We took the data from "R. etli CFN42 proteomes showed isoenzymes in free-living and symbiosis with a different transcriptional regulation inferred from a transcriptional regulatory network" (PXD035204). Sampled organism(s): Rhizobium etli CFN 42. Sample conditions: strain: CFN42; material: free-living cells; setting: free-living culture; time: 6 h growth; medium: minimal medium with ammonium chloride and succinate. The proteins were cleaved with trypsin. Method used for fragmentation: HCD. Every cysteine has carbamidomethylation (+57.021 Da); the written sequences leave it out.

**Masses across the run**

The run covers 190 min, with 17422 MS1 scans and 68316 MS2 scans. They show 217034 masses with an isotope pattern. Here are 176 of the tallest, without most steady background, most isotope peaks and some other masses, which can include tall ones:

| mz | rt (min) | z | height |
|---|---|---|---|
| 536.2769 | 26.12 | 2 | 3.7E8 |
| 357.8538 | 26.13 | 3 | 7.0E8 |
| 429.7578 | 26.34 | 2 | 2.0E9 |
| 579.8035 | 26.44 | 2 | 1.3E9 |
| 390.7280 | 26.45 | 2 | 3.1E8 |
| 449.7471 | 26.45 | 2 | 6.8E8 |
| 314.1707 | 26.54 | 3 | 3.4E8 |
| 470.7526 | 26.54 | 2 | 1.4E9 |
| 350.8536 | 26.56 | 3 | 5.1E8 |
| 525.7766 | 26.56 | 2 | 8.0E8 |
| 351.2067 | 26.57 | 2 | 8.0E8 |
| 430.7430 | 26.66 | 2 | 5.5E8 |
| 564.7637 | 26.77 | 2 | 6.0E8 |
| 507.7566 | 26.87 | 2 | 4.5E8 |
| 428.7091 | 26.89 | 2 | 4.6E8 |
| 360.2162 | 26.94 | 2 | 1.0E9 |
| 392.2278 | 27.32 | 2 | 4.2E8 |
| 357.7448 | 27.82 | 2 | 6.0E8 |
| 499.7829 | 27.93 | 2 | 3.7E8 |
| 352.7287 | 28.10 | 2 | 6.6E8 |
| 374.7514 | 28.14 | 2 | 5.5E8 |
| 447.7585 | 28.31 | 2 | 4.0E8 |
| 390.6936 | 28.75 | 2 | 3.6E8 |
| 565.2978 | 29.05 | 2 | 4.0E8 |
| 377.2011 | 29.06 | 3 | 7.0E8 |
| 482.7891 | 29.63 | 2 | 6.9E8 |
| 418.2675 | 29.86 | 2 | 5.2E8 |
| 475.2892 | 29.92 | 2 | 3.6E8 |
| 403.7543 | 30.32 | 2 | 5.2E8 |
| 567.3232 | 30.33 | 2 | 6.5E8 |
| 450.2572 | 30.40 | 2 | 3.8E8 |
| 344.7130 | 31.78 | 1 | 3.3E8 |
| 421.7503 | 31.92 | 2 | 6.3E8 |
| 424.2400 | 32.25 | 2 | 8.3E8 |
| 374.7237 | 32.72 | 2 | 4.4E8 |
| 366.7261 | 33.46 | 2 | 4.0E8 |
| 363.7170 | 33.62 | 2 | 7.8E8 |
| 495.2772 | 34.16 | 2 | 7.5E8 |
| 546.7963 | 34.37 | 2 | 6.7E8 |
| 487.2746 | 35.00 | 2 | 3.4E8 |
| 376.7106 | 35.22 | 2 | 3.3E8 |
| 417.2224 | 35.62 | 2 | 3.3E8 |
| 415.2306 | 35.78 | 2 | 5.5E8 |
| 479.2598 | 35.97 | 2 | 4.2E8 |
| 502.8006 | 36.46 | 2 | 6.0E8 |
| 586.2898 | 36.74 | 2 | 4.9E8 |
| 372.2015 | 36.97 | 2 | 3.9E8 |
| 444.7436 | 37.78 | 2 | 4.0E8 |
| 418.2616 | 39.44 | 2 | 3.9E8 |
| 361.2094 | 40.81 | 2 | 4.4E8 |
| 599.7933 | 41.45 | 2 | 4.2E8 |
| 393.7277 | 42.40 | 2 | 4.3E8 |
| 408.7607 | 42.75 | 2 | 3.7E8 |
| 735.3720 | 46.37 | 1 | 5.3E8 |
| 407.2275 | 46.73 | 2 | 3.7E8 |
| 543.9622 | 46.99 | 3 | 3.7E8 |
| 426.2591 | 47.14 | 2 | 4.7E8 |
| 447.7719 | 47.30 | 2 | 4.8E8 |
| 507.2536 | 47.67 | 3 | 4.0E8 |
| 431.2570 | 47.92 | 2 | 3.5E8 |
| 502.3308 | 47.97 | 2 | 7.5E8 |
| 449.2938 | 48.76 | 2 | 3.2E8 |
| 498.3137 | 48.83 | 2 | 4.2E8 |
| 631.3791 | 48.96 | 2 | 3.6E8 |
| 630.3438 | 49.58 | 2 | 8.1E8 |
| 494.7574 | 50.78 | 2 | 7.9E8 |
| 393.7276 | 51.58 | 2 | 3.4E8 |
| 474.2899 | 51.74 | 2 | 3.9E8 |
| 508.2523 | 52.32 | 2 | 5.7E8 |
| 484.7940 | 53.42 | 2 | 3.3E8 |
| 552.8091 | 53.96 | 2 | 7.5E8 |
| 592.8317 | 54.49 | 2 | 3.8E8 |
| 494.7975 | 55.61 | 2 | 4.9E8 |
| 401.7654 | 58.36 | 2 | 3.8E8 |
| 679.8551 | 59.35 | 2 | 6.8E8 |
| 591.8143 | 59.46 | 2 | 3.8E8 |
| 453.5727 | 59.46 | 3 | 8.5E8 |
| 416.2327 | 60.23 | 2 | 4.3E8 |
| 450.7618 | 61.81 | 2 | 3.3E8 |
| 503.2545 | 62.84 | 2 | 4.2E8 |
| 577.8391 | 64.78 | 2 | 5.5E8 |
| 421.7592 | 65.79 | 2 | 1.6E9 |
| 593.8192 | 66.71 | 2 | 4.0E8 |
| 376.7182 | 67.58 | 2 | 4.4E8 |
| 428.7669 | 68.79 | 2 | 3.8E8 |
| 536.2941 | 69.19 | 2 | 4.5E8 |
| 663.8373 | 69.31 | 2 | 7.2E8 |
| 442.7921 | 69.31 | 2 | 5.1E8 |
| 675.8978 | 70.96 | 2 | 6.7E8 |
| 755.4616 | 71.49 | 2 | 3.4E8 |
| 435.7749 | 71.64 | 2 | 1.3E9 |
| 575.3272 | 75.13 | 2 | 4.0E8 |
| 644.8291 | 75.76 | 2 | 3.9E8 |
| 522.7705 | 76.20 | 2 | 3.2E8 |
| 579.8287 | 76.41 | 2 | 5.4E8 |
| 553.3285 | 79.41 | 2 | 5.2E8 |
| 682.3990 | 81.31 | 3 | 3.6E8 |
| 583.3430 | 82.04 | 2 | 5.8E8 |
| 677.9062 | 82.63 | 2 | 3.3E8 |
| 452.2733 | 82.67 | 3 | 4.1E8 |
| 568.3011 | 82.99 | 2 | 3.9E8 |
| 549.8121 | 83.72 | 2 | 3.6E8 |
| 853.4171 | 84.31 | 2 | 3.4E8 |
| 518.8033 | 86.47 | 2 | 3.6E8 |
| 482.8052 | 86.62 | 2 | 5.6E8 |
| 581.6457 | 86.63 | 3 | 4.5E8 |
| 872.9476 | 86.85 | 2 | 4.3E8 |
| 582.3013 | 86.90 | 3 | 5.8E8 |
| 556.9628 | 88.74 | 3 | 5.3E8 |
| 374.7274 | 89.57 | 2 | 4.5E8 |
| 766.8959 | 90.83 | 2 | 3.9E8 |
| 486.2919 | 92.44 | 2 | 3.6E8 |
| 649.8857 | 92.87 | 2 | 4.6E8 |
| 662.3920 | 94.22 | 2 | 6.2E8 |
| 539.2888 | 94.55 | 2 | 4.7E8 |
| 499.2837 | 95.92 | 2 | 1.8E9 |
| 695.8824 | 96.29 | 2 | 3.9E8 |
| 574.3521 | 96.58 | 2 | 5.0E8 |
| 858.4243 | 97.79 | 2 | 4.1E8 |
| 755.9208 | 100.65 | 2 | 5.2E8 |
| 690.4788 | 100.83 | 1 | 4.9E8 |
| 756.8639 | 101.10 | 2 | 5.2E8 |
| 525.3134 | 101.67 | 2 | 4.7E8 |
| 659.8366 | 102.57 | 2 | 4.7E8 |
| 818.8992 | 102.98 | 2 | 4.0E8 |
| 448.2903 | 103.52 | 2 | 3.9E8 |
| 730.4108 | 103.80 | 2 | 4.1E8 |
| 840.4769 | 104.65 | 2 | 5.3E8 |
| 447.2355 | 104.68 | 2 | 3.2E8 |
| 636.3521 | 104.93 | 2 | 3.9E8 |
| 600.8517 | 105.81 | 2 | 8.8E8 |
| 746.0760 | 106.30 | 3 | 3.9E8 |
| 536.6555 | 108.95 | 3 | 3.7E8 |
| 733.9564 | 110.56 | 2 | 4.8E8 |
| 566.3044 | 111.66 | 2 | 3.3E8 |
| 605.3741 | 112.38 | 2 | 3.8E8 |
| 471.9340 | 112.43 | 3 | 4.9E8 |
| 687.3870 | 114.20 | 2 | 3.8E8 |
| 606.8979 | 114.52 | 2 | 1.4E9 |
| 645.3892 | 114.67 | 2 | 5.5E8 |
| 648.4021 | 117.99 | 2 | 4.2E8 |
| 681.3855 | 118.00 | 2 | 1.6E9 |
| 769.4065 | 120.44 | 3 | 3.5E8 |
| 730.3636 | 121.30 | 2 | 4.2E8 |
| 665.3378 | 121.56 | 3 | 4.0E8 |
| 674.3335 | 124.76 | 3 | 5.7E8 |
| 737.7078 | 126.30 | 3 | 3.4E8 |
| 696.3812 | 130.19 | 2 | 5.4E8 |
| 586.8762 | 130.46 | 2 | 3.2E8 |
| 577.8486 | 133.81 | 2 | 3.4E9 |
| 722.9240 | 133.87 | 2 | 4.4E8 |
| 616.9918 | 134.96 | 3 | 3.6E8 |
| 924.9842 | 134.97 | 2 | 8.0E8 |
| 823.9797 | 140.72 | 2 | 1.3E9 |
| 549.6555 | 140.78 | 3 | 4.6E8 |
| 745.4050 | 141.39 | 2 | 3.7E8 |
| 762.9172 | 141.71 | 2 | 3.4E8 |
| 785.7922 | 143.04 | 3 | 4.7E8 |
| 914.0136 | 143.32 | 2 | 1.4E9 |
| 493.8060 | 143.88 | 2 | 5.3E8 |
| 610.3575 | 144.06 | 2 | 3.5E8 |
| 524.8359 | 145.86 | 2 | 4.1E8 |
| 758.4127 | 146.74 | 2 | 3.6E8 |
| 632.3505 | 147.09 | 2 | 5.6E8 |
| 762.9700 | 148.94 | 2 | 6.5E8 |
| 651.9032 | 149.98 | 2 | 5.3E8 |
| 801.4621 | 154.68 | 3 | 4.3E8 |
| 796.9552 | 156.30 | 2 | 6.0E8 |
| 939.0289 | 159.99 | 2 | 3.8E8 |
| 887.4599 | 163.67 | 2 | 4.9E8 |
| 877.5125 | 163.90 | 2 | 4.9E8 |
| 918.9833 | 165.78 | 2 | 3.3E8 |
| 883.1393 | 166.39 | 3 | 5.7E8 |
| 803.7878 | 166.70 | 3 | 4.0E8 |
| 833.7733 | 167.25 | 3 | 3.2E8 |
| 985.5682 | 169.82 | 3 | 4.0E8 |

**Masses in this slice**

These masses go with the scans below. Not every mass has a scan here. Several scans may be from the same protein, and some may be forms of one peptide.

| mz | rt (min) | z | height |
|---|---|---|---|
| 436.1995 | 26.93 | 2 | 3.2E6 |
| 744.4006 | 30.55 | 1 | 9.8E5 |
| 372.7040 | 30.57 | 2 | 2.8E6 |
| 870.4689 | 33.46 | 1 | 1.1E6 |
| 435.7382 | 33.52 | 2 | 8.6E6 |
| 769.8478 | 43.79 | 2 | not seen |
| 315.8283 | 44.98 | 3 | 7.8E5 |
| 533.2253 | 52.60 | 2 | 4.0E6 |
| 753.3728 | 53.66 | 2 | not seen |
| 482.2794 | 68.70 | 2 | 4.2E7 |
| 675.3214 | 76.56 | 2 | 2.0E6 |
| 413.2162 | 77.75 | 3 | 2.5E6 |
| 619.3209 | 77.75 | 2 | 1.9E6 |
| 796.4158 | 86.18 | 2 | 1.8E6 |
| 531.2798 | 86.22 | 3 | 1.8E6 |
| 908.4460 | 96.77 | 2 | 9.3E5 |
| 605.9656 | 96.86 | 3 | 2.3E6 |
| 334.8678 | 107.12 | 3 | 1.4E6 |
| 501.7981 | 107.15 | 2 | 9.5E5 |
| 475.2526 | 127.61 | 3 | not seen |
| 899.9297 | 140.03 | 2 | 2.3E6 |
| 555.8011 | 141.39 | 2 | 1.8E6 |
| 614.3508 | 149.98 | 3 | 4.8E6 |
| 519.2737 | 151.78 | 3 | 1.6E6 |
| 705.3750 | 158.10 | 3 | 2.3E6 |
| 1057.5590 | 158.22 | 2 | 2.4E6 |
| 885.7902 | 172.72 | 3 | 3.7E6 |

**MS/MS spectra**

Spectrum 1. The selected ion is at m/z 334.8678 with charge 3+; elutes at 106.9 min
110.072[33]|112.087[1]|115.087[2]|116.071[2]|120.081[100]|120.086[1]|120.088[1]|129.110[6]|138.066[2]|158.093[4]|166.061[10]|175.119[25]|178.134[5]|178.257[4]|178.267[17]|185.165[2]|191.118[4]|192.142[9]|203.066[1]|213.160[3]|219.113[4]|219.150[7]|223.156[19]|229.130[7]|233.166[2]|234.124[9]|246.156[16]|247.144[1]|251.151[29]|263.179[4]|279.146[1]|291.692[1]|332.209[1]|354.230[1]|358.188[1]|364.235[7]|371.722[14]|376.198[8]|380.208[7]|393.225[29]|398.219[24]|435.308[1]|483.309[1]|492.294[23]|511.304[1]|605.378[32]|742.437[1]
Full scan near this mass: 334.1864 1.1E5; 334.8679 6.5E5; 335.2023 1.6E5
Rank 1: FLHLVFAR - 99%
Assigned peaks: y1 = 175.12, y2 = 246.16, y3 = 393.23, y4 = 492.29, y5 = 605.38, y6 = 742.44, y6^2 = 371.72, b3 = 398.22, b4 = 511.30, y1-NH3 = 158.09, y2-NH3 = 229.13, y3-NH3 = 376.20, b3-H2O = 380.21, a2 = 233.17, a4 = 483.31, internal-LV-CO = 185.17, internal-FA-CO = 191.12, internal-LV = 213.16, internal-FA = 219.11, internal-VF-CO = 219.15, internal-LH-CO = 223.16, internal-VF = 247.14, internal-LH = 251.15, internal-LHL = 364.24, immonium H = 110.07, immonium R-NH3 = 112.09, immonium F = 120.08

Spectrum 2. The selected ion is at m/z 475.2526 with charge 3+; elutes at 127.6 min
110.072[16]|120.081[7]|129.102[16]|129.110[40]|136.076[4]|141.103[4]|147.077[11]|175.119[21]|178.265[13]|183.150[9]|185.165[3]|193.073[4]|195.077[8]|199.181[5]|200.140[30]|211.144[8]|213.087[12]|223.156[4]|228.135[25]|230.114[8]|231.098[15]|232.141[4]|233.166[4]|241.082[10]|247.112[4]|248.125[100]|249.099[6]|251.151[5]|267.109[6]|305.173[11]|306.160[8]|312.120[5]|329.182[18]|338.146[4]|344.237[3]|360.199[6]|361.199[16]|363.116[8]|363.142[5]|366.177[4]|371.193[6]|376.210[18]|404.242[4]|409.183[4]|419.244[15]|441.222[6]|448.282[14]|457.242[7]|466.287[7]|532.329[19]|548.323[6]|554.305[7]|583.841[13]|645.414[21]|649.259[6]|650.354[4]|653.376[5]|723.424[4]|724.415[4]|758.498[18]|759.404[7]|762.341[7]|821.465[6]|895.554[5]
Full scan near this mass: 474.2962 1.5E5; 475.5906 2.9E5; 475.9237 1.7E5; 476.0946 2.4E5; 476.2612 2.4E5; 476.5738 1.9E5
Rank 1: none found
Several fragments fit a peptide of similar m/z: EEAAEHLLLIMR [z=3] - y1 = 175.12, y2 = 306.16, y3 = 419.24, y4 = 532.33, y5 = 645.41, y6 = 758.50, y7 = 895.55

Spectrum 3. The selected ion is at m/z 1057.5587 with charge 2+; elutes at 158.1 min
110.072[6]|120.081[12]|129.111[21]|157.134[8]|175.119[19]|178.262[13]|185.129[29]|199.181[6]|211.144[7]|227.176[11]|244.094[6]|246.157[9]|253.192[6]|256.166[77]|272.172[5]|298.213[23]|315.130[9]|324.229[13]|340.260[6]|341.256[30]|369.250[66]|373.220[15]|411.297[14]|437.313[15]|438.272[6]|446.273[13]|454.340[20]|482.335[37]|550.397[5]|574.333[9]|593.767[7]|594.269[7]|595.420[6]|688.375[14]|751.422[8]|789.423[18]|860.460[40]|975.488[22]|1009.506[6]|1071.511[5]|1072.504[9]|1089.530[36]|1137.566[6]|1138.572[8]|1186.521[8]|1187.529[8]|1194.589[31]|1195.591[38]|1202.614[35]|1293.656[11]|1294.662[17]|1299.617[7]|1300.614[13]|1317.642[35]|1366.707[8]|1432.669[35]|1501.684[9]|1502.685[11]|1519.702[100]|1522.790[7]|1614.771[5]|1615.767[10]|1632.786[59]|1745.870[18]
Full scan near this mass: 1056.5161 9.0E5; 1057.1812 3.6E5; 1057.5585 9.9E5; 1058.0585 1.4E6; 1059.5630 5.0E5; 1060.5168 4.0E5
Rank 1: LAALLLSDDLNDATNQSLAR - 99%
Assigned peaks: y1 = 175.12, y2 = 246.16, y4 = 446.27, y5 = 574.33, y6 = 688.38, y7 = 789.42, y8 = 860.46, y9 = 975.49, y10 = 1089.53, y11 = 1202.61, y12 = 1317.64, y13 = 1432.67, y14 = 1519.70, y15 = 1632.79, y16 = 1745.87, b2 = 185.13, b3 = 256.17, b4 = 369.25, b5 = 482.34, b6 = 595.42, y10-H2O = 1071.51, y10-NH3 = 1072.50, y12-NH3 = 1300.61, y14-H2O = 1501.68, y14-NH3 = 1502.69, y15-H2O = 1614.77, y15-NH3 = 1615.77, b15-H2O = 1522.79, a2 = 157.13, a4 = 341.26, a5 = 454.34, internal-LL-CO = 199.18, internal-LL = 227.18, internal-ALL = 298.21, internal-LLL = 340.26, internal-ALLL = 411.30

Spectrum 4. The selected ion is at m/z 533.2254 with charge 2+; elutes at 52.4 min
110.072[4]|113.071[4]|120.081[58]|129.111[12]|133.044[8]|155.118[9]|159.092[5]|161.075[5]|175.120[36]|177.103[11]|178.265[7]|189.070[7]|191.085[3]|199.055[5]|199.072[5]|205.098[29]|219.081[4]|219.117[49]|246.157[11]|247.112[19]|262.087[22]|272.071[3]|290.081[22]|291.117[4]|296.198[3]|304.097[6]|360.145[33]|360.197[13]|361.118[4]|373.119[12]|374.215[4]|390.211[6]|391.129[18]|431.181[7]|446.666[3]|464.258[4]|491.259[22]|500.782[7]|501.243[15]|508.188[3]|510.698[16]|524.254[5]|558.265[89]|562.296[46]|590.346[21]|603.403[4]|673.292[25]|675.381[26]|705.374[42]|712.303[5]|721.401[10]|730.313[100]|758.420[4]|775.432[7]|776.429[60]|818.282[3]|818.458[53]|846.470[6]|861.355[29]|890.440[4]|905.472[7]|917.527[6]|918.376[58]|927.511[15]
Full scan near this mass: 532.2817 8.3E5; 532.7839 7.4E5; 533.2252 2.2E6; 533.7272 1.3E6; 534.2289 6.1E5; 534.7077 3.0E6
Rank 1: FGMGDGPNDR - 99%
Assigned peaks: y1 = 175.12, y4 = 501.24, y5 = 558.27, y6 = 673.29, y7 = 730.31, y8 = 861.36, y8^2 = 431.18, y9 = 918.38, b2 = 205.10, b5 = 508.19, y7-H2O = 712.30, a2 = 177.10, internal-GM-CO = 161.08, internal-GM = 189.07, internal-MGD = 304.10, internal-GMGD = 361.12, immonium F = 120.08

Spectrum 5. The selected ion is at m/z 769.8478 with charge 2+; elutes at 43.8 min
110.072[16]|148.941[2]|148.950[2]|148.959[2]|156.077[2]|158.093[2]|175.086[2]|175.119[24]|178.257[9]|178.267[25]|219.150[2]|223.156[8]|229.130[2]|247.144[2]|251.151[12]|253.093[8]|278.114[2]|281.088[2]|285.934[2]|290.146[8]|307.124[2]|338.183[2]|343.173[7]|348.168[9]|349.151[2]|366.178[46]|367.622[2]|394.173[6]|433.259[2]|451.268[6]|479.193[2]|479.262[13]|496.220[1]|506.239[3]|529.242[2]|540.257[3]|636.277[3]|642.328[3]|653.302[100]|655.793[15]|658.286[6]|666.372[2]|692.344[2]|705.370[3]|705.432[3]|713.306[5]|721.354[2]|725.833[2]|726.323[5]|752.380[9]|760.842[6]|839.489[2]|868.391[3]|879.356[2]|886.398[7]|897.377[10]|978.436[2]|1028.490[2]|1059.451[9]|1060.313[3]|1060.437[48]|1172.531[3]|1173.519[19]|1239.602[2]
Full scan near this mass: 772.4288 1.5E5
Rank 1: not identified

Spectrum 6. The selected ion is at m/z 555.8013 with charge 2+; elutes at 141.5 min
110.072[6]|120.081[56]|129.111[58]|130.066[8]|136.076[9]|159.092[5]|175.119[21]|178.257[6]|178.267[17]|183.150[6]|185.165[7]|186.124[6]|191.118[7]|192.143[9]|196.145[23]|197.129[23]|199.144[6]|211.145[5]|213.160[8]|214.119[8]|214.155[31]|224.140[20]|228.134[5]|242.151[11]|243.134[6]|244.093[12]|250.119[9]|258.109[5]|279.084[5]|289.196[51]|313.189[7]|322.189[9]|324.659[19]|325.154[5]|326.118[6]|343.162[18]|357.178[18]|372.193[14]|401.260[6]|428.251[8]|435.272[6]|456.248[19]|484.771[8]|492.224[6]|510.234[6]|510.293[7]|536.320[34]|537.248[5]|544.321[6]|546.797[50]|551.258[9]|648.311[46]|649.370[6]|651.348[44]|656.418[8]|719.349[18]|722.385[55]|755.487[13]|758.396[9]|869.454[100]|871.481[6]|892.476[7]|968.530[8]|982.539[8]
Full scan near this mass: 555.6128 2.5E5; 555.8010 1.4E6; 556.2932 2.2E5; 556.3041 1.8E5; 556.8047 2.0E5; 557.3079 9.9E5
Rank 1: QLFADTLFR - 99%
Assigned peaks: y1 = 175.12, y2 = 322.19, y3 = 435.27, y4 = 536.32, y5 = 651.35, y6 = 722.39, y7 = 869.45, y8 = 982.54, b2 = 242.15, b2-H2O = 224.14, b3-NH3 = 372.19, a2 = 214.16, parent-H2O^2 = 546.80, immonium F = 120.08

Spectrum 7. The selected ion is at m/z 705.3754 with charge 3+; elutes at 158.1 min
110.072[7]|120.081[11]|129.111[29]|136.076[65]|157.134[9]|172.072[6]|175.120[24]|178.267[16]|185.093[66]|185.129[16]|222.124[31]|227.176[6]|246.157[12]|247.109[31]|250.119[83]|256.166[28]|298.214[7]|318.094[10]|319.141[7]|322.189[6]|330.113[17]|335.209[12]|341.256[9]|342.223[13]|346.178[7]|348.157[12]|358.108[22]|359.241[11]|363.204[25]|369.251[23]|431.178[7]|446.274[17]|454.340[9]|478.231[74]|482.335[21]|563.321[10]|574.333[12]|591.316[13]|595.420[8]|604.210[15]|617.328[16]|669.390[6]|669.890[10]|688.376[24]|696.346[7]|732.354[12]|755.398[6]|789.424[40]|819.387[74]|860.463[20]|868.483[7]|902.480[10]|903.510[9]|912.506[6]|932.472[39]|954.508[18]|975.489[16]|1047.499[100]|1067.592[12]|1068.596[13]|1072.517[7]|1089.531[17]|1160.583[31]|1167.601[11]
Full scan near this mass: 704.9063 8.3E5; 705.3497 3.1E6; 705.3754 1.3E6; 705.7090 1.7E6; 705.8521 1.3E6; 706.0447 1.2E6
The same neutral mass as scan 3, at another charge and at about the same time. Shared peaks include scan 3's y2, y4, y5, y6, y7, y8, y9 and y10.
Rank 1: LAALLLSDDLNDATNQSLAR - 99%
Assigned peaks: y1 = 175.12, y2 = 246.16, y3 = 359.24, y4 = 446.27, y5 = 574.33, y6 = 688.38, y7 = 789.42, y8 = 860.46, y9 = 975.49, y10 = 1089.53, b2 = 185.13, b3 = 256.17, b4 = 369.25, b5 = 482.34, b6 = 595.42, b9 = 912.51, a2 = 157.13, a4 = 341.26, a5 = 454.34, internal-ALL = 298.21, internal-SDD = 318.09, internal-LSDD = 431.18

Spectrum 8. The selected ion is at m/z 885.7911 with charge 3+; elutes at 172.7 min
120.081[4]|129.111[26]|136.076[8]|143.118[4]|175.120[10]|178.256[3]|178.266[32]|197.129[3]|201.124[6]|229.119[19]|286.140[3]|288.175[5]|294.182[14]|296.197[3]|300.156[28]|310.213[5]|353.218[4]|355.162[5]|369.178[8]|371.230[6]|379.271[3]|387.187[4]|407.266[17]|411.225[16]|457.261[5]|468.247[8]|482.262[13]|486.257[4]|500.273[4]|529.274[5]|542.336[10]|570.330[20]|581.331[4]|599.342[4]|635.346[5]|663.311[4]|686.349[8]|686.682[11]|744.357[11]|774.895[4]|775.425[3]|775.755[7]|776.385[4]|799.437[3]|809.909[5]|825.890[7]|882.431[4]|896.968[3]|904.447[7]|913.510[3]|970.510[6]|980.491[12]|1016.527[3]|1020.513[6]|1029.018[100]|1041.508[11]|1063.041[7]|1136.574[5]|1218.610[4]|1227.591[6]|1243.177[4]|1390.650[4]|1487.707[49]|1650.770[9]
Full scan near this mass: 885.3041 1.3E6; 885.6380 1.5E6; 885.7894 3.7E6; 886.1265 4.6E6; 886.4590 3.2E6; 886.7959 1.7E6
Rank 1: LDAVSLPPVLYPYWHQLNTASDR - 50% / LDAVSLPPVIYPYWHQLNTASDR - 50%
Assigned peaks for the first candidate: y1 = 175.12, y6 = 663.31, y7 = 776.39, y8 = 904.45, y9 = 1041.51, y10 = 1227.59, y11 = 1390.65, y12 = 1487.71, y12^2 = 744.36, y13 = 1650.77, y13^2 = 825.89, y14^2 = 882.43, y16^2 = 980.49, y17^2 = 1029.02, b2 = 229.12, b3 = 300.16, b5 = 486.26, b6 = 599.34, y17-NH3^2 = 1020.51, b5-H2O = 468.25, b6-H2O = 581.33, a2 = 201.12, internal-PV = 197.13, internal-DAV = 286.14, internal-PPV = 294.18, internal-PVL = 310.21, internal-AVSL = 371.23, internal-LPPV = 407.27, internal-PPVLY = 570.33, immonium Y = 136.08

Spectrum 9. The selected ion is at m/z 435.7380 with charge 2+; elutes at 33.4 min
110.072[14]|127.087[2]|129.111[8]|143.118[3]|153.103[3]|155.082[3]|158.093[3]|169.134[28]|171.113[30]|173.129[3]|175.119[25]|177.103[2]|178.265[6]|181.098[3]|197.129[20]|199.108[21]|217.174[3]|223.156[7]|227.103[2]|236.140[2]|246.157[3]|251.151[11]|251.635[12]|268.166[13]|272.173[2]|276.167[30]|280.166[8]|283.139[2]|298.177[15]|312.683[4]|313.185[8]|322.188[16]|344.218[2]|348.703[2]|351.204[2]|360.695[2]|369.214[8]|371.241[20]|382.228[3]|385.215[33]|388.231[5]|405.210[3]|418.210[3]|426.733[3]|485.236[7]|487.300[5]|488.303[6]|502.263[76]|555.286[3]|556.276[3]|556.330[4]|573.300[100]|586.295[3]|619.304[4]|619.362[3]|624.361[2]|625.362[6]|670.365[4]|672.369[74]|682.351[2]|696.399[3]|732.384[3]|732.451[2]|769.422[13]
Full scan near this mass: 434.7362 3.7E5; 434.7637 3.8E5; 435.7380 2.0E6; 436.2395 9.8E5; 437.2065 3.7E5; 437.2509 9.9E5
Rank 1: TPVAPETR - 99%
Assigned peaks: y1 = 175.12, y2 = 276.17, y3 = 405.21, y4 = 502.26, y4^2 = 251.64, y5 = 573.30, y6 = 672.37, y7 = 769.42, y7^2 = 385.22, b2 = 199.11, b3 = 298.18, b4 = 369.21, y1-NH3 = 158.09, y4-NH3 = 485.24, y5-H2O = 555.29, y5-NH3 = 556.28, b2-H2O = 181.10, b3-H2O = 280.17, b4-H2O = 351.20, a2 = 171.11, parent-H2O^2 = 426.73, internal-PV-CO = 169.13, internal-PV = 197.13, internal-PE = 227.10, internal-PVA = 268.17

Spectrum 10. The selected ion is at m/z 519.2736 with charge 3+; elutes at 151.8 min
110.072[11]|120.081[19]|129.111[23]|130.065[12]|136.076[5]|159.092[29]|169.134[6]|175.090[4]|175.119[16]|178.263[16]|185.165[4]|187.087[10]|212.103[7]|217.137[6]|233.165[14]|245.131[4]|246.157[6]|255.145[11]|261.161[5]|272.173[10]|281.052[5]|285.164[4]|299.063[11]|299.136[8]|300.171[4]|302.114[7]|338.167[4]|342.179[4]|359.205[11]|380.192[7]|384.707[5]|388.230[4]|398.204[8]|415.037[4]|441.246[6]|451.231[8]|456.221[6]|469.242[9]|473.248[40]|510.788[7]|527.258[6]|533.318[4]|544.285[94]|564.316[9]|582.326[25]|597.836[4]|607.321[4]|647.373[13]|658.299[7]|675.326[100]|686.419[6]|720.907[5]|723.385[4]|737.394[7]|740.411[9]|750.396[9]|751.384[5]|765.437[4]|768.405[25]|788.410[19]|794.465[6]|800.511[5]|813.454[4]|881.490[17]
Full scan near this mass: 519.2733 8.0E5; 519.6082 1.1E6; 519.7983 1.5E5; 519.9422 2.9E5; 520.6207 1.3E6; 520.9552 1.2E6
Rank 1: APNSVLWLMANSPR - 99%
Assigned peaks: y1 = 175.12, y2 = 272.17, y3 = 359.21, y4 = 473.25, y5 = 544.29, y6 = 675.33, y6^2 = 338.17, y7 = 788.41, b5 = 469.24, b6 = 582.33, b7 = 768.41, b8 = 881.49, y3-NH3 = 342.18, y4-NH3 = 456.22, y5-NH3 = 527.26, y6-NH3 = 658.30, b5-H2O = 451.23, b6-H2O = 564.32, b7-H2O = 750.40, b7-NH3 = 751.38, a3 = 255.15, a5 = 441.25, a7 = 740.41, internal-PN = 212.10, internal-LM-CO = 217.14, internal-LM = 245.13, internal-PNS = 299.14, internal-LW = 300.17, internal-PNSV = 398.20, immonium W = 159.09

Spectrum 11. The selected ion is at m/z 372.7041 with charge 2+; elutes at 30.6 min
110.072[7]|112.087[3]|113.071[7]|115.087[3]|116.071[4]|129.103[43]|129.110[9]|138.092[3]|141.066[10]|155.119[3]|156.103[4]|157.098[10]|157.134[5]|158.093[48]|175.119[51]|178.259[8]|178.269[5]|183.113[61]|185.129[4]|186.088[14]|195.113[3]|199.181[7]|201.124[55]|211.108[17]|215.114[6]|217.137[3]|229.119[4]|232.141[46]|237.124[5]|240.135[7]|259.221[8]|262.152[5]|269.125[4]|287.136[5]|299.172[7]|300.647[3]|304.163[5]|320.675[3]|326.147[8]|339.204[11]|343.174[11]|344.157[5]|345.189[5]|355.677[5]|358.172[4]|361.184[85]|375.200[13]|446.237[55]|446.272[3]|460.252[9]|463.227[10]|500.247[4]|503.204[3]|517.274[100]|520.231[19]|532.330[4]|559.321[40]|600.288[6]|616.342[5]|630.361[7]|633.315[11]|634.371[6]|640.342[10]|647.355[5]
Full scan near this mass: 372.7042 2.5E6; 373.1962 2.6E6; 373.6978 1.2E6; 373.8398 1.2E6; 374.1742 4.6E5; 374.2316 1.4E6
Rank 1: NALAAER - 99%
Assigned peaks: y1 = 175.12, y2 = 304.16, y3 = 375.20, y4 = 446.24, y5 = 559.32, y6 = 630.36, b2 = 186.09, b3 = 299.17, y2-NH3 = 287.14, y3-NH3 = 358.17, a2 = 158.09, immonium R-NH3 = 112.09

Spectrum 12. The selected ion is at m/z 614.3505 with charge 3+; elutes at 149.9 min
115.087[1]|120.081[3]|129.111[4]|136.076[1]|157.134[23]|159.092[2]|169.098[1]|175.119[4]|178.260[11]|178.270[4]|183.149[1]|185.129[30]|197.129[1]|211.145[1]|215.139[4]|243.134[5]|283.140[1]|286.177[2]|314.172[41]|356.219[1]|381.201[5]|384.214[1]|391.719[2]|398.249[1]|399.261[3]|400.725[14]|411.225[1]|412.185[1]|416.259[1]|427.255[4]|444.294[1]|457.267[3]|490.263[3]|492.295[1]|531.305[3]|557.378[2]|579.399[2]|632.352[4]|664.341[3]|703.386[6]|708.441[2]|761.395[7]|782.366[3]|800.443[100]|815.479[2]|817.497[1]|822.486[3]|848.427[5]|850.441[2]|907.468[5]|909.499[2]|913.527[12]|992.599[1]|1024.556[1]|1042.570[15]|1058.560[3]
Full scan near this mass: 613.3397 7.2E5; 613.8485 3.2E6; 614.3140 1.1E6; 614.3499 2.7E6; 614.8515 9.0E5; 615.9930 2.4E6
Rank 1: IVDIHGFSDQAVLAVVR selected as M+2 - 40%
Assigned peaks: y1 = 175.12, y4 = 444.29, y5 = 557.38, b7^2 = 391.72, immonium F = 120.08

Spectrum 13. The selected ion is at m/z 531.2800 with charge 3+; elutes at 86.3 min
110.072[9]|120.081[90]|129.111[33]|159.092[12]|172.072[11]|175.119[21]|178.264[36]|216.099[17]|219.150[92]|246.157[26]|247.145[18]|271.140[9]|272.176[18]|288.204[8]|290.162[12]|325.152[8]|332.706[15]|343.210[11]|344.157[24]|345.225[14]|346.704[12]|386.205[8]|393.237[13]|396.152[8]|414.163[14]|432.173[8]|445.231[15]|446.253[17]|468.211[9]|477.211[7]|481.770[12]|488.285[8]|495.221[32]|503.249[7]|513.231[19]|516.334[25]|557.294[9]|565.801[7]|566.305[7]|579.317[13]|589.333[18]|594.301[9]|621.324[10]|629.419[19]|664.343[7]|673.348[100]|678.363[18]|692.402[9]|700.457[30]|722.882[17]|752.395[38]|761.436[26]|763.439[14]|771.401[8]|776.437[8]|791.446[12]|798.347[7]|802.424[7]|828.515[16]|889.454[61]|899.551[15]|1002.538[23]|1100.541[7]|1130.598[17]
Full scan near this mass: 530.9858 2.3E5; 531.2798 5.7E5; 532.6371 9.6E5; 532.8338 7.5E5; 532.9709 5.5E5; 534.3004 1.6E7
Rank 1: FVSQQIHYTLEAR - 99%
Assigned peaks: y1 = 175.12, y2 = 246.16, y4 = 488.29, y5 = 589.33, y6 = 752.40, y7 = 889.45, y7^2 = 445.23, y8 = 1002.54, y9 = 1130.60, y9^2 = 565.80, y11^2 = 673.35, y12^2 = 722.88, b2 = 247.15, y9-NH3^2 = 557.29, y10-NH3^2 = 621.32, y11-H2O^2 = 664.34, a2 = 219.15, internal-SQ = 216.10, internal-SQQ = 344.16, immonium H = 110.07, immonium F = 120.08, y9^2 iso1 = 566.31

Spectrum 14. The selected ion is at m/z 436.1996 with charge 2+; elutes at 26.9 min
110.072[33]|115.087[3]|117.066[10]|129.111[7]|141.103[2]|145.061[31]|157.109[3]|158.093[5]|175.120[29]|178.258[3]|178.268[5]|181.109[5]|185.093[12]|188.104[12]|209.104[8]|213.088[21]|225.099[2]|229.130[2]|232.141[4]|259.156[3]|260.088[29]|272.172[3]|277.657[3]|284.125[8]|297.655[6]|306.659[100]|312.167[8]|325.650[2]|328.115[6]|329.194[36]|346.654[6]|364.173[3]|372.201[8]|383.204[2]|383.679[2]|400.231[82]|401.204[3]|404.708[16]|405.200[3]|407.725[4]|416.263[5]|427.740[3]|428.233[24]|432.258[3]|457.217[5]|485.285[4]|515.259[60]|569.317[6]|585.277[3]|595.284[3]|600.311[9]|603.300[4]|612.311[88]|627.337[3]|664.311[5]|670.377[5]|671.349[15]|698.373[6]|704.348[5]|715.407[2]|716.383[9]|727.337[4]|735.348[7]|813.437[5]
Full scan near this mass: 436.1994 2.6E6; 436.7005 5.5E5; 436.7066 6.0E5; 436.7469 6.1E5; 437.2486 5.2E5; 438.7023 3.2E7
Rank 1: SGDPDAPGR - 99%
Assigned peaks: y1 = 175.12, y2 = 232.14, y3 = 329.19, y4 = 400.23, y5 = 515.26, y6 = 612.31, y6^2 = 306.66, y7 = 727.34, y7^2 = 364.17, b2 = 145.06, b3 = 260.09, y1-H2O = 157.11, y1-NH3 = 158.09, y3-NH3 = 312.17, y4-NH3 = 383.20, y6-NH3 = 595.28, y6-H2O^2 = 297.66, y8-H2O^2 = 383.68, a2 = 117.07, internal-DP-CO = 185.09, internal-DP = 213.09, internal-PDA = 284.13, internal-DPD = 328.12

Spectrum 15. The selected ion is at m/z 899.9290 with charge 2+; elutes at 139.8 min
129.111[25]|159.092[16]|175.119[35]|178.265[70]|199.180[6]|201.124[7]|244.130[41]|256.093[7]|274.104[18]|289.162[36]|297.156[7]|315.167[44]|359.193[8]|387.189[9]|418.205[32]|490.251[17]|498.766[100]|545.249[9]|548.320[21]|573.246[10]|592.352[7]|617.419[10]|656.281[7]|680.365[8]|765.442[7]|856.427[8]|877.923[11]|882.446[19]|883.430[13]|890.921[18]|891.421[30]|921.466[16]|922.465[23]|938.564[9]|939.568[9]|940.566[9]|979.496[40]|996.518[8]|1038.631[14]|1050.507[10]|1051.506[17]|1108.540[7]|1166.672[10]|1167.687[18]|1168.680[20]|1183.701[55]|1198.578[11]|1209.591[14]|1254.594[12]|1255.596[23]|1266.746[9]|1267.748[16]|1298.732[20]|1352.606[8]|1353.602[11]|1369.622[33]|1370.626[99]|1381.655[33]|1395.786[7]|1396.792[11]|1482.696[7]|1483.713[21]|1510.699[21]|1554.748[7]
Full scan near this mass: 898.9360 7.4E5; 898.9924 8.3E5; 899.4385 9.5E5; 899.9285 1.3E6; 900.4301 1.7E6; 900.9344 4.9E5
Rank 1: (pyro)-QFAGWTEPPIRDENR - 90%
Assigned peaks: y1 = 175.12, y2 = 289.16, y3 = 418.21, y8 = 996.52, y8^2 = 498.77, b5 = 573.25, b12 = 1381.66, b13 = 1510.70, y7-NH3 = 882.45, y8-NH3 = 979.50, y8-NH3^2 = 490.25, y9-NH3 = 1108.54, y10-NH3 = 1209.59, b6-H2O = 656.28, a5 = 545.25, a13 = 1482.70, parent-H2O^2 = 890.92, parent-NH3^2 = 891.42, immonium W = 159.09

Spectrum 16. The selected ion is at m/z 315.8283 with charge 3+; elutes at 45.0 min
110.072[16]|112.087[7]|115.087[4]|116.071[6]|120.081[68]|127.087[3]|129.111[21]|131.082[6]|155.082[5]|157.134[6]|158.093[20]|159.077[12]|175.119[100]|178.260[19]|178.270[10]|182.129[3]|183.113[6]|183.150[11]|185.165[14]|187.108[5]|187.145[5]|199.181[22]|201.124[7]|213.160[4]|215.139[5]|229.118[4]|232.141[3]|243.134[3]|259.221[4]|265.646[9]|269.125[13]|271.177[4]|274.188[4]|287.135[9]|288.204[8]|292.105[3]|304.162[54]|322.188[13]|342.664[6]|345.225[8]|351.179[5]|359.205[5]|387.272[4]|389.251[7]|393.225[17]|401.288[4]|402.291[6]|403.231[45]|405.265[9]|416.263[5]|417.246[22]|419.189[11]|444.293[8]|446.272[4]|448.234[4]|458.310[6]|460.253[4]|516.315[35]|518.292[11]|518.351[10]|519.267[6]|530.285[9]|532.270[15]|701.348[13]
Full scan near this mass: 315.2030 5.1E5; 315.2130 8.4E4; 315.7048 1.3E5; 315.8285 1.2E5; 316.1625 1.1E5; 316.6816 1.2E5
Rank 1: FPGNHAFR - 99%
Assigned peaks: y1 = 175.12, y2 = 322.19, y3 = 393.23, y4 = 530.29, y4^2 = 265.65, y6 = 701.35, y6^2 = 351.18, y1-NH3 = 158.09, y6-NH3^2 = 342.66, internal-PGN = 269.13, immonium H = 110.07, immonium R-NH3 = 112.09, immonium F = 120.08

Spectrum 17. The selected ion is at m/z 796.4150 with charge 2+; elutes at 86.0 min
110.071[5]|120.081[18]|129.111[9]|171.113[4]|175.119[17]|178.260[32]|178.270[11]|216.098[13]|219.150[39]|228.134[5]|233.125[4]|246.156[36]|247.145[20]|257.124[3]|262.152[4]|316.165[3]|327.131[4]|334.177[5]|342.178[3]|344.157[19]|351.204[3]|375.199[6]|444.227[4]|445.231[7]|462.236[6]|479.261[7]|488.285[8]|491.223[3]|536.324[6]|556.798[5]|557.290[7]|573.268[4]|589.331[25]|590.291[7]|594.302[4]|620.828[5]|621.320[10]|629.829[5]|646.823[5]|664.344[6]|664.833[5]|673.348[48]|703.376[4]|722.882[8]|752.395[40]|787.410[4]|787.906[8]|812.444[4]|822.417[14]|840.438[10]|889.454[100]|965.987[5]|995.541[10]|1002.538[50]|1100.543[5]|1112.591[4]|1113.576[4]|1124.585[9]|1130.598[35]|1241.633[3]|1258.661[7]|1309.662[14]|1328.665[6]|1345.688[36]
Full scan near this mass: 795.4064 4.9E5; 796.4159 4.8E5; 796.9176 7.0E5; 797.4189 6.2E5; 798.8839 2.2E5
Same neutral mass as scan 13, in a different charge state and at about the same time. The peaks in common include scan 13's y5, y6, y7, y7^2, y8, y9, y11^2 and y12^2.
Rank 1: FVSQQIHYTLEAR - 99%
Assigned peaks: y1 = 175.12, y2 = 246.16, y3 = 375.20, y4 = 488.29, y5 = 589.33, y6 = 752.40, y7 = 889.45, y7^2 = 445.23, y8 = 1002.54, y9 = 1130.60, y10 = 1258.66, y10^2 = 629.83, y11 = 1345.69, y11^2 = 673.35, y12^2 = 722.88, b2 = 247.15, b3 = 334.18, b4 = 462.24, b5 = 590.29, b6 = 703.38, b7 = 840.44, y9-H2O = 1112.59, y9-NH3 = 1113.58, y9-H2O^2 = 556.80, y9-NH3^2 = 557.29, y10-NH3 = 1241.63, y10-H2O^2 = 620.83, y10-NH3^2 = 621.32, y11-H2O^2 = 664.34, b3-H2O = 316.17, b4-H2O = 444.23, b5-NH3 = 573.27, b11-H2O = 1328.67, b11-H2O^2 = 664.83, a2 = 219.15, a7 = 812.44, parent-H2O^2 = 787.41, parent-NH3^2 = 787.91, internal-SQ = 216.10, internal-QQ = 257.12, internal-SQQ = 344.16, immonium H = 110.07, immonium F = 120.08

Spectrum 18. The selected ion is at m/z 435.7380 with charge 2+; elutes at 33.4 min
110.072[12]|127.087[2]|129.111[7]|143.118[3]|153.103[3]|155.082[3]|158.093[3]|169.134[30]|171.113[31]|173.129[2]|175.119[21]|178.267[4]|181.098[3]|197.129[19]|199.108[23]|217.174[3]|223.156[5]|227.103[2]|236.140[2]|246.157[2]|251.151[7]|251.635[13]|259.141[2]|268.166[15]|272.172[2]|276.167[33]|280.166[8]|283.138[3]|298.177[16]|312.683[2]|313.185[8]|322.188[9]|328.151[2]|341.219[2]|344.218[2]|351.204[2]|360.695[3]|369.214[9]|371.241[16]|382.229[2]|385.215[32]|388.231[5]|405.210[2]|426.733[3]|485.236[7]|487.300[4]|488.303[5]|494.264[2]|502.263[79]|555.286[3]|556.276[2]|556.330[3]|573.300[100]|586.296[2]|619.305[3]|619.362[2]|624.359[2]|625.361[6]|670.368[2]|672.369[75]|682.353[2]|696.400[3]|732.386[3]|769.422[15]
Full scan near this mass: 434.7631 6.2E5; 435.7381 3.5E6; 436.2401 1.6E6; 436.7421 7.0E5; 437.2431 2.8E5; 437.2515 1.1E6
The same precursor as scan 9 and at about the same time. Shared peaks include scan 9's y2, y3, y4, y4^2, y5, y6, y7 and y7^2.
Rank 1: TPVAPETR - 99%
Assigned peaks: y1 = 175.12, y2 = 276.17, y3 = 405.21, y4 = 502.26, y4^2 = 251.64, y5 = 573.30, y6 = 672.37, y7 = 769.42, y7^2 = 385.22, b2 = 199.11, b3 = 298.18, b4 = 369.21, y1-NH3 = 158.09, y2-NH3 = 259.14, y4-NH3 = 485.24, y5-H2O = 555.29, y5-NH3 = 556.28, b2-H2O = 181.10, b3-H2O = 280.17, b4-H2O = 351.20, a2 = 171.11, a4 = 341.22, parent-H2O^2 = 426.73, internal-PV-CO = 169.13, internal-PV = 197.13, internal-PE = 227.10, internal-PVA = 268.17, internal-PET = 328.15, internal-PVAPE = 494.26

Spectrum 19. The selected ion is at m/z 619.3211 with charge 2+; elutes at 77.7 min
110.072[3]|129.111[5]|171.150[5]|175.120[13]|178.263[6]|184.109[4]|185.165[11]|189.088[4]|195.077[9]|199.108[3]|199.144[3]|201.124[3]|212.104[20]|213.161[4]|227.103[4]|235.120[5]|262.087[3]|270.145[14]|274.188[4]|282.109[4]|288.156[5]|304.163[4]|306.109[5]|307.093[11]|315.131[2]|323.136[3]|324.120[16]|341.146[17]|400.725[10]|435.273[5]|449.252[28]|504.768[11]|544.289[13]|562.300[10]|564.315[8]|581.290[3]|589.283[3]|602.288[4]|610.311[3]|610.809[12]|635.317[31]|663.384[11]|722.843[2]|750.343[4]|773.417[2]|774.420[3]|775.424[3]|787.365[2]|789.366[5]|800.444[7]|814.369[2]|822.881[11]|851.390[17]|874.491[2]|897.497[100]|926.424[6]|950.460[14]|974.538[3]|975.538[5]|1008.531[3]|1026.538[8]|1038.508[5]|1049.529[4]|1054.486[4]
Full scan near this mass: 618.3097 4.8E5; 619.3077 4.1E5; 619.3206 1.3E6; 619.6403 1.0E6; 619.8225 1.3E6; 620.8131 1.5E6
Rank 1: NPEPHVEFLR - 99%
Assigned peaks: y1 = 175.12, y3 = 435.27, y4 = 564.32, y5 = 663.38, y6 = 800.44, y6^2 = 400.73, y7 = 897.50, y7^2 = 449.25, y8 = 1026.54, y9^2 = 562.30, b2 = 212.10, b3 = 341.15, y8-H2O = 1008.53, y8-H2O^2 = 504.77, b2-NH3 = 195.08, b3-H2O = 323.14, b3-NH3 = 324.12, a2 = 184.11, parent-H2O^2 = 610.31, parent-NH3^2 = 610.81, internal-PE-CO = 199.11, internal-PE = 227.10, internal-PH = 235.12, immonium H = 110.07

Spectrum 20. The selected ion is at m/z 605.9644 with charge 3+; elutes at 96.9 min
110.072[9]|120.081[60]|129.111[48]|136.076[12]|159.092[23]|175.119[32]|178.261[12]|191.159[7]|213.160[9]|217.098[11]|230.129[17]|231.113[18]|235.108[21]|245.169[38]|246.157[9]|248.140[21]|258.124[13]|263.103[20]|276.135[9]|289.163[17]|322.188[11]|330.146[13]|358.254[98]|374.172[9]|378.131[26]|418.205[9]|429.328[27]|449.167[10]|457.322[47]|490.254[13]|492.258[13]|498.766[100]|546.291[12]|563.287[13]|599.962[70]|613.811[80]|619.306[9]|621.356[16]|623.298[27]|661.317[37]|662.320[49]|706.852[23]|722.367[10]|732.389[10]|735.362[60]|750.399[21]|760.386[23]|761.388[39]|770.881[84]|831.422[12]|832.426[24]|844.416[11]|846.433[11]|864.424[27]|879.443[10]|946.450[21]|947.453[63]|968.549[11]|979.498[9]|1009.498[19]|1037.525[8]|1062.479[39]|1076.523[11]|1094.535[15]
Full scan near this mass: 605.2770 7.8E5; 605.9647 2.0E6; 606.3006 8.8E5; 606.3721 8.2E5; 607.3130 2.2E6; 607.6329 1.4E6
Against scan 15, this peptide measures about 17.03 Da heavier. Shared peaks include that scan's y1, y2, y3 and y8^2.
Rank 1: QFAGWTEPPIRDENR - 99%
Assigned peaks: y1 = 175.12, y2 = 289.16, y3 = 418.21, y8^2 = 498.77, y9^2 = 563.29, y10^2 = 613.81, y11^2 = 706.85, y12^2 = 735.36, y13^2 = 770.88, y14^2 = 844.42, b2 = 276.14, y8-NH3 = 979.50, y8-NH3^2 = 490.25, b2-H2O = 258.12, b3-NH3 = 330.15, a2 = 248.14, parent-H2O^3 = 599.96, immonium F = 120.08, immonium W = 159.09

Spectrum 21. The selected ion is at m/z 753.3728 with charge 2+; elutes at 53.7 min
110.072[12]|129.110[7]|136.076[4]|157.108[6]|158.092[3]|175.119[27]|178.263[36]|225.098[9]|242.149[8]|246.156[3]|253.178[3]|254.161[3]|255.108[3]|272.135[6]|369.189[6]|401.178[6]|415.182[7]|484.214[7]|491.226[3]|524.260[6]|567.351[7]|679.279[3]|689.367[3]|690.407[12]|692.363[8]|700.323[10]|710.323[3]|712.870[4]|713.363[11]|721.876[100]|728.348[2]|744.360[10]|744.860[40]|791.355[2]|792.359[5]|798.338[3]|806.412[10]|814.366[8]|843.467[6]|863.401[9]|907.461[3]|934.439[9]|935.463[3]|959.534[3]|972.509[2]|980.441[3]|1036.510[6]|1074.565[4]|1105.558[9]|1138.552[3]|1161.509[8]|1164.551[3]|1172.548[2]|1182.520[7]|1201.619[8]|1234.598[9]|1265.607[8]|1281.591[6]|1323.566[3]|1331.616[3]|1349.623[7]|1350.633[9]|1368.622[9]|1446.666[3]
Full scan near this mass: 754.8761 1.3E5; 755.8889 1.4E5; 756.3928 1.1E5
Rank 1: RDEAVENPSYIGR - 99%
Assigned peaks: y1 = 175.12, y6 = 692.36, y7 = 806.41, y8 = 935.46, y10 = 1105.56, y11 = 1234.60, y12 = 1349.62, b2 = 272.14, b3 = 401.18, b6 = 700.32, b7 = 814.37, b10 = 1161.51, b12 = 1331.62, y1-H2O = 157.11, y1-NH3 = 158.09, b2-NH3 = 255.11, b9-H2O = 980.44, parent-H2O^2 = 744.36, parent-NH3^2 = 744.86, internal-DEAV = 415.18, immonium Y = 136.08, y12 iso1 = 1350.63

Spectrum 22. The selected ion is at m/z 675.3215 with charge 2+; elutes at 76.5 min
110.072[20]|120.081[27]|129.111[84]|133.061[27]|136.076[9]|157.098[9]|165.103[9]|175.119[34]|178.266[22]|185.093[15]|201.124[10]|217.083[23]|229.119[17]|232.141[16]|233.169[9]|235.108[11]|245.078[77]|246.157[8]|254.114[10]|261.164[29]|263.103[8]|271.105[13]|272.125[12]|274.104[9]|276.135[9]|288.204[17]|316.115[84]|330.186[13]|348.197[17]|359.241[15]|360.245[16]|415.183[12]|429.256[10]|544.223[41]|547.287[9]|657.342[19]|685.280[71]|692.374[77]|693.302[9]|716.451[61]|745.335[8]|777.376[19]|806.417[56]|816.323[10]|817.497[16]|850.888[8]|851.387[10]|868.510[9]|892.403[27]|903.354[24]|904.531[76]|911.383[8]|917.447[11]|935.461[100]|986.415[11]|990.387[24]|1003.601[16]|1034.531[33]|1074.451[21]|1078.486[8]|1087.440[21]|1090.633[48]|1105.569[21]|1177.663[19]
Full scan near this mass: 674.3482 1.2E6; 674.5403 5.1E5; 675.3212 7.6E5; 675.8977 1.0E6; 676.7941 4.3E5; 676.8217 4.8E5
Compared with scan 21, this peptide measures about 156.10 Da lighter. The peaks in common include scan 21's y1, y6, y7, y8 and y10. Moved by the same mass: that scan's b3 to 245.08 (b2 here), b6 to 544.22 (b5 here).
Rank 1: DEAVENPSYIGR - 99%
Assigned peaks: y1 = 175.12, y2 = 232.14, y6 = 692.37, y7 = 806.42, y8 = 935.46, y9 = 1034.53, y10 = 1105.57, b2 = 245.08, b3 = 316.12, b4 = 415.18, b5 = 544.22, y8-H2O = 917.45, a2 = 217.08, immonium Y = 136.08
Another precursor seems to contribute: FDPSSMPESTHD [z=2] - b2 = 263.10, y2 = 271.11, y6 = 685.28, y7 = 816.32, y8 = 903.35, y9 = 990.39, y10 = 1087.44

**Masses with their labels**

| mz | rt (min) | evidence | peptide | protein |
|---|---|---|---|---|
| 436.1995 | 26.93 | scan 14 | SGDPDAPGR | Probable mechanosensitive channel protein (Q2K774) |
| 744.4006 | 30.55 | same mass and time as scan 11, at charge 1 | NALAAER | Probable mechanosensitive channel protein (Q2K774) |
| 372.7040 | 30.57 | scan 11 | NALAAER | Probable mechanosensitive channel protein (Q2K774) |
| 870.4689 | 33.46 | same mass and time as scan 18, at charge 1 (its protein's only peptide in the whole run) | TPVAPETR | ccmE1 (or a close relative) (rests on one peptide) |
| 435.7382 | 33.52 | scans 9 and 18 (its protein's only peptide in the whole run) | TPVAPETR | ccmE1 (or a close relative) (rests on one peptide) |
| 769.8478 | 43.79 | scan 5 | unassigned | - |
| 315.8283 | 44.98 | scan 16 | FPGNHAFR | Glycosyltransferase TPR domain protein (Q2KCF2) |
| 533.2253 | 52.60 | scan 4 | FGMGDGPNDR | mocA |
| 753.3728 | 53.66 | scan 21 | RDEAVENPSYIGR | Probable mechanosensitive channel protein (Q2K774) |
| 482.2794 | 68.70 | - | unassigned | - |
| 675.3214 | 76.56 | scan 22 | DEAVENPSYIGR | Probable mechanosensitive channel protein (Q2K774) |
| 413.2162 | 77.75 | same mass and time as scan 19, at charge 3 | NPEPHVEFLR | Probable mechanosensitive channel protein (Q2K774) |
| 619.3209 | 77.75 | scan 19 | NPEPHVEFLR | Probable mechanosensitive channel protein (Q2K774) |
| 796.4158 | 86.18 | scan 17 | FVSQQIHYTLEAR | mocA |
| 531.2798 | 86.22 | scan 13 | FVSQQIHYTLEAR | mocA |
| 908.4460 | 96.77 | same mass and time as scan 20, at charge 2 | QFAGWTEPPIRDENR | mocA |
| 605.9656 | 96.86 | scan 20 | QFAGWTEPPIRDENR | mocA |
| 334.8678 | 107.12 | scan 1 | FLHLVFAR | Glycosyltransferase TPR domain protein (Q2KCF2) |
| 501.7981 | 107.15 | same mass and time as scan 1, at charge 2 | FLHLVFAR | Glycosyltransferase TPR domain protein (Q2KCF2) |
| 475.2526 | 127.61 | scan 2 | unassigned | - |
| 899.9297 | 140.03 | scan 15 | (pyro)-QFAGWTEPPIRDENR | mocA |
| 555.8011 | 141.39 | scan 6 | QLFADTLFR | Probable mechanosensitive channel protein (Q2K774) |
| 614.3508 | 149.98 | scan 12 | IVDIHGFSDQAVLAVVR selected as M+2 (only a guess) | Glycosyltransferase TPR domain protein (Q2KCF2), if the peptide is right |
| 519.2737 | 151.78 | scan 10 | APNSVLWLMANSPR | Glycosyltransferase TPR domain protein (Q2KCF2) |
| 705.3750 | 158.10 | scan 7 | LAALLLSDDLNDATNQSLAR | Glycosyltransferase TPR domain protein (Q2KCF2) |
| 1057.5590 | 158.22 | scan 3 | LAALLLSDDLNDATNQSLAR | Glycosyltransferase TPR domain protein (Q2KCF2) |
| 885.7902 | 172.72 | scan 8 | LDAVSLPPVLYPYWHQLNTASDR (I or L uncertain) | mocA |

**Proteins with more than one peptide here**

- Scans 1, 3, 7, 10 and 16: 4 peptides of Glycosyltransferase TPR domain protein (RHE_CH00668, Q2KCF2). These scans cover residues 48-67, 73-88 and 361-374 of its 544 residues. Scan 12 may belong here too.
- Scans 4, 8, 13, 15, 17 and 20: 4 peptides of Oxidoreductase protein (mocA, Q2K6N8). These scans cover residues 90-99, 180-192, 236-250 and 315-337 of its 352 residues.
- Scans 6, 11, 14, 19, 21 and 22: 6 peptides of Probable mechanosensitive channel protein (RHE_CH02537, Q2K774). These scans cover residues 150-156, 186-194, 264-276, 416-424 and 752-761 of its 856 residues.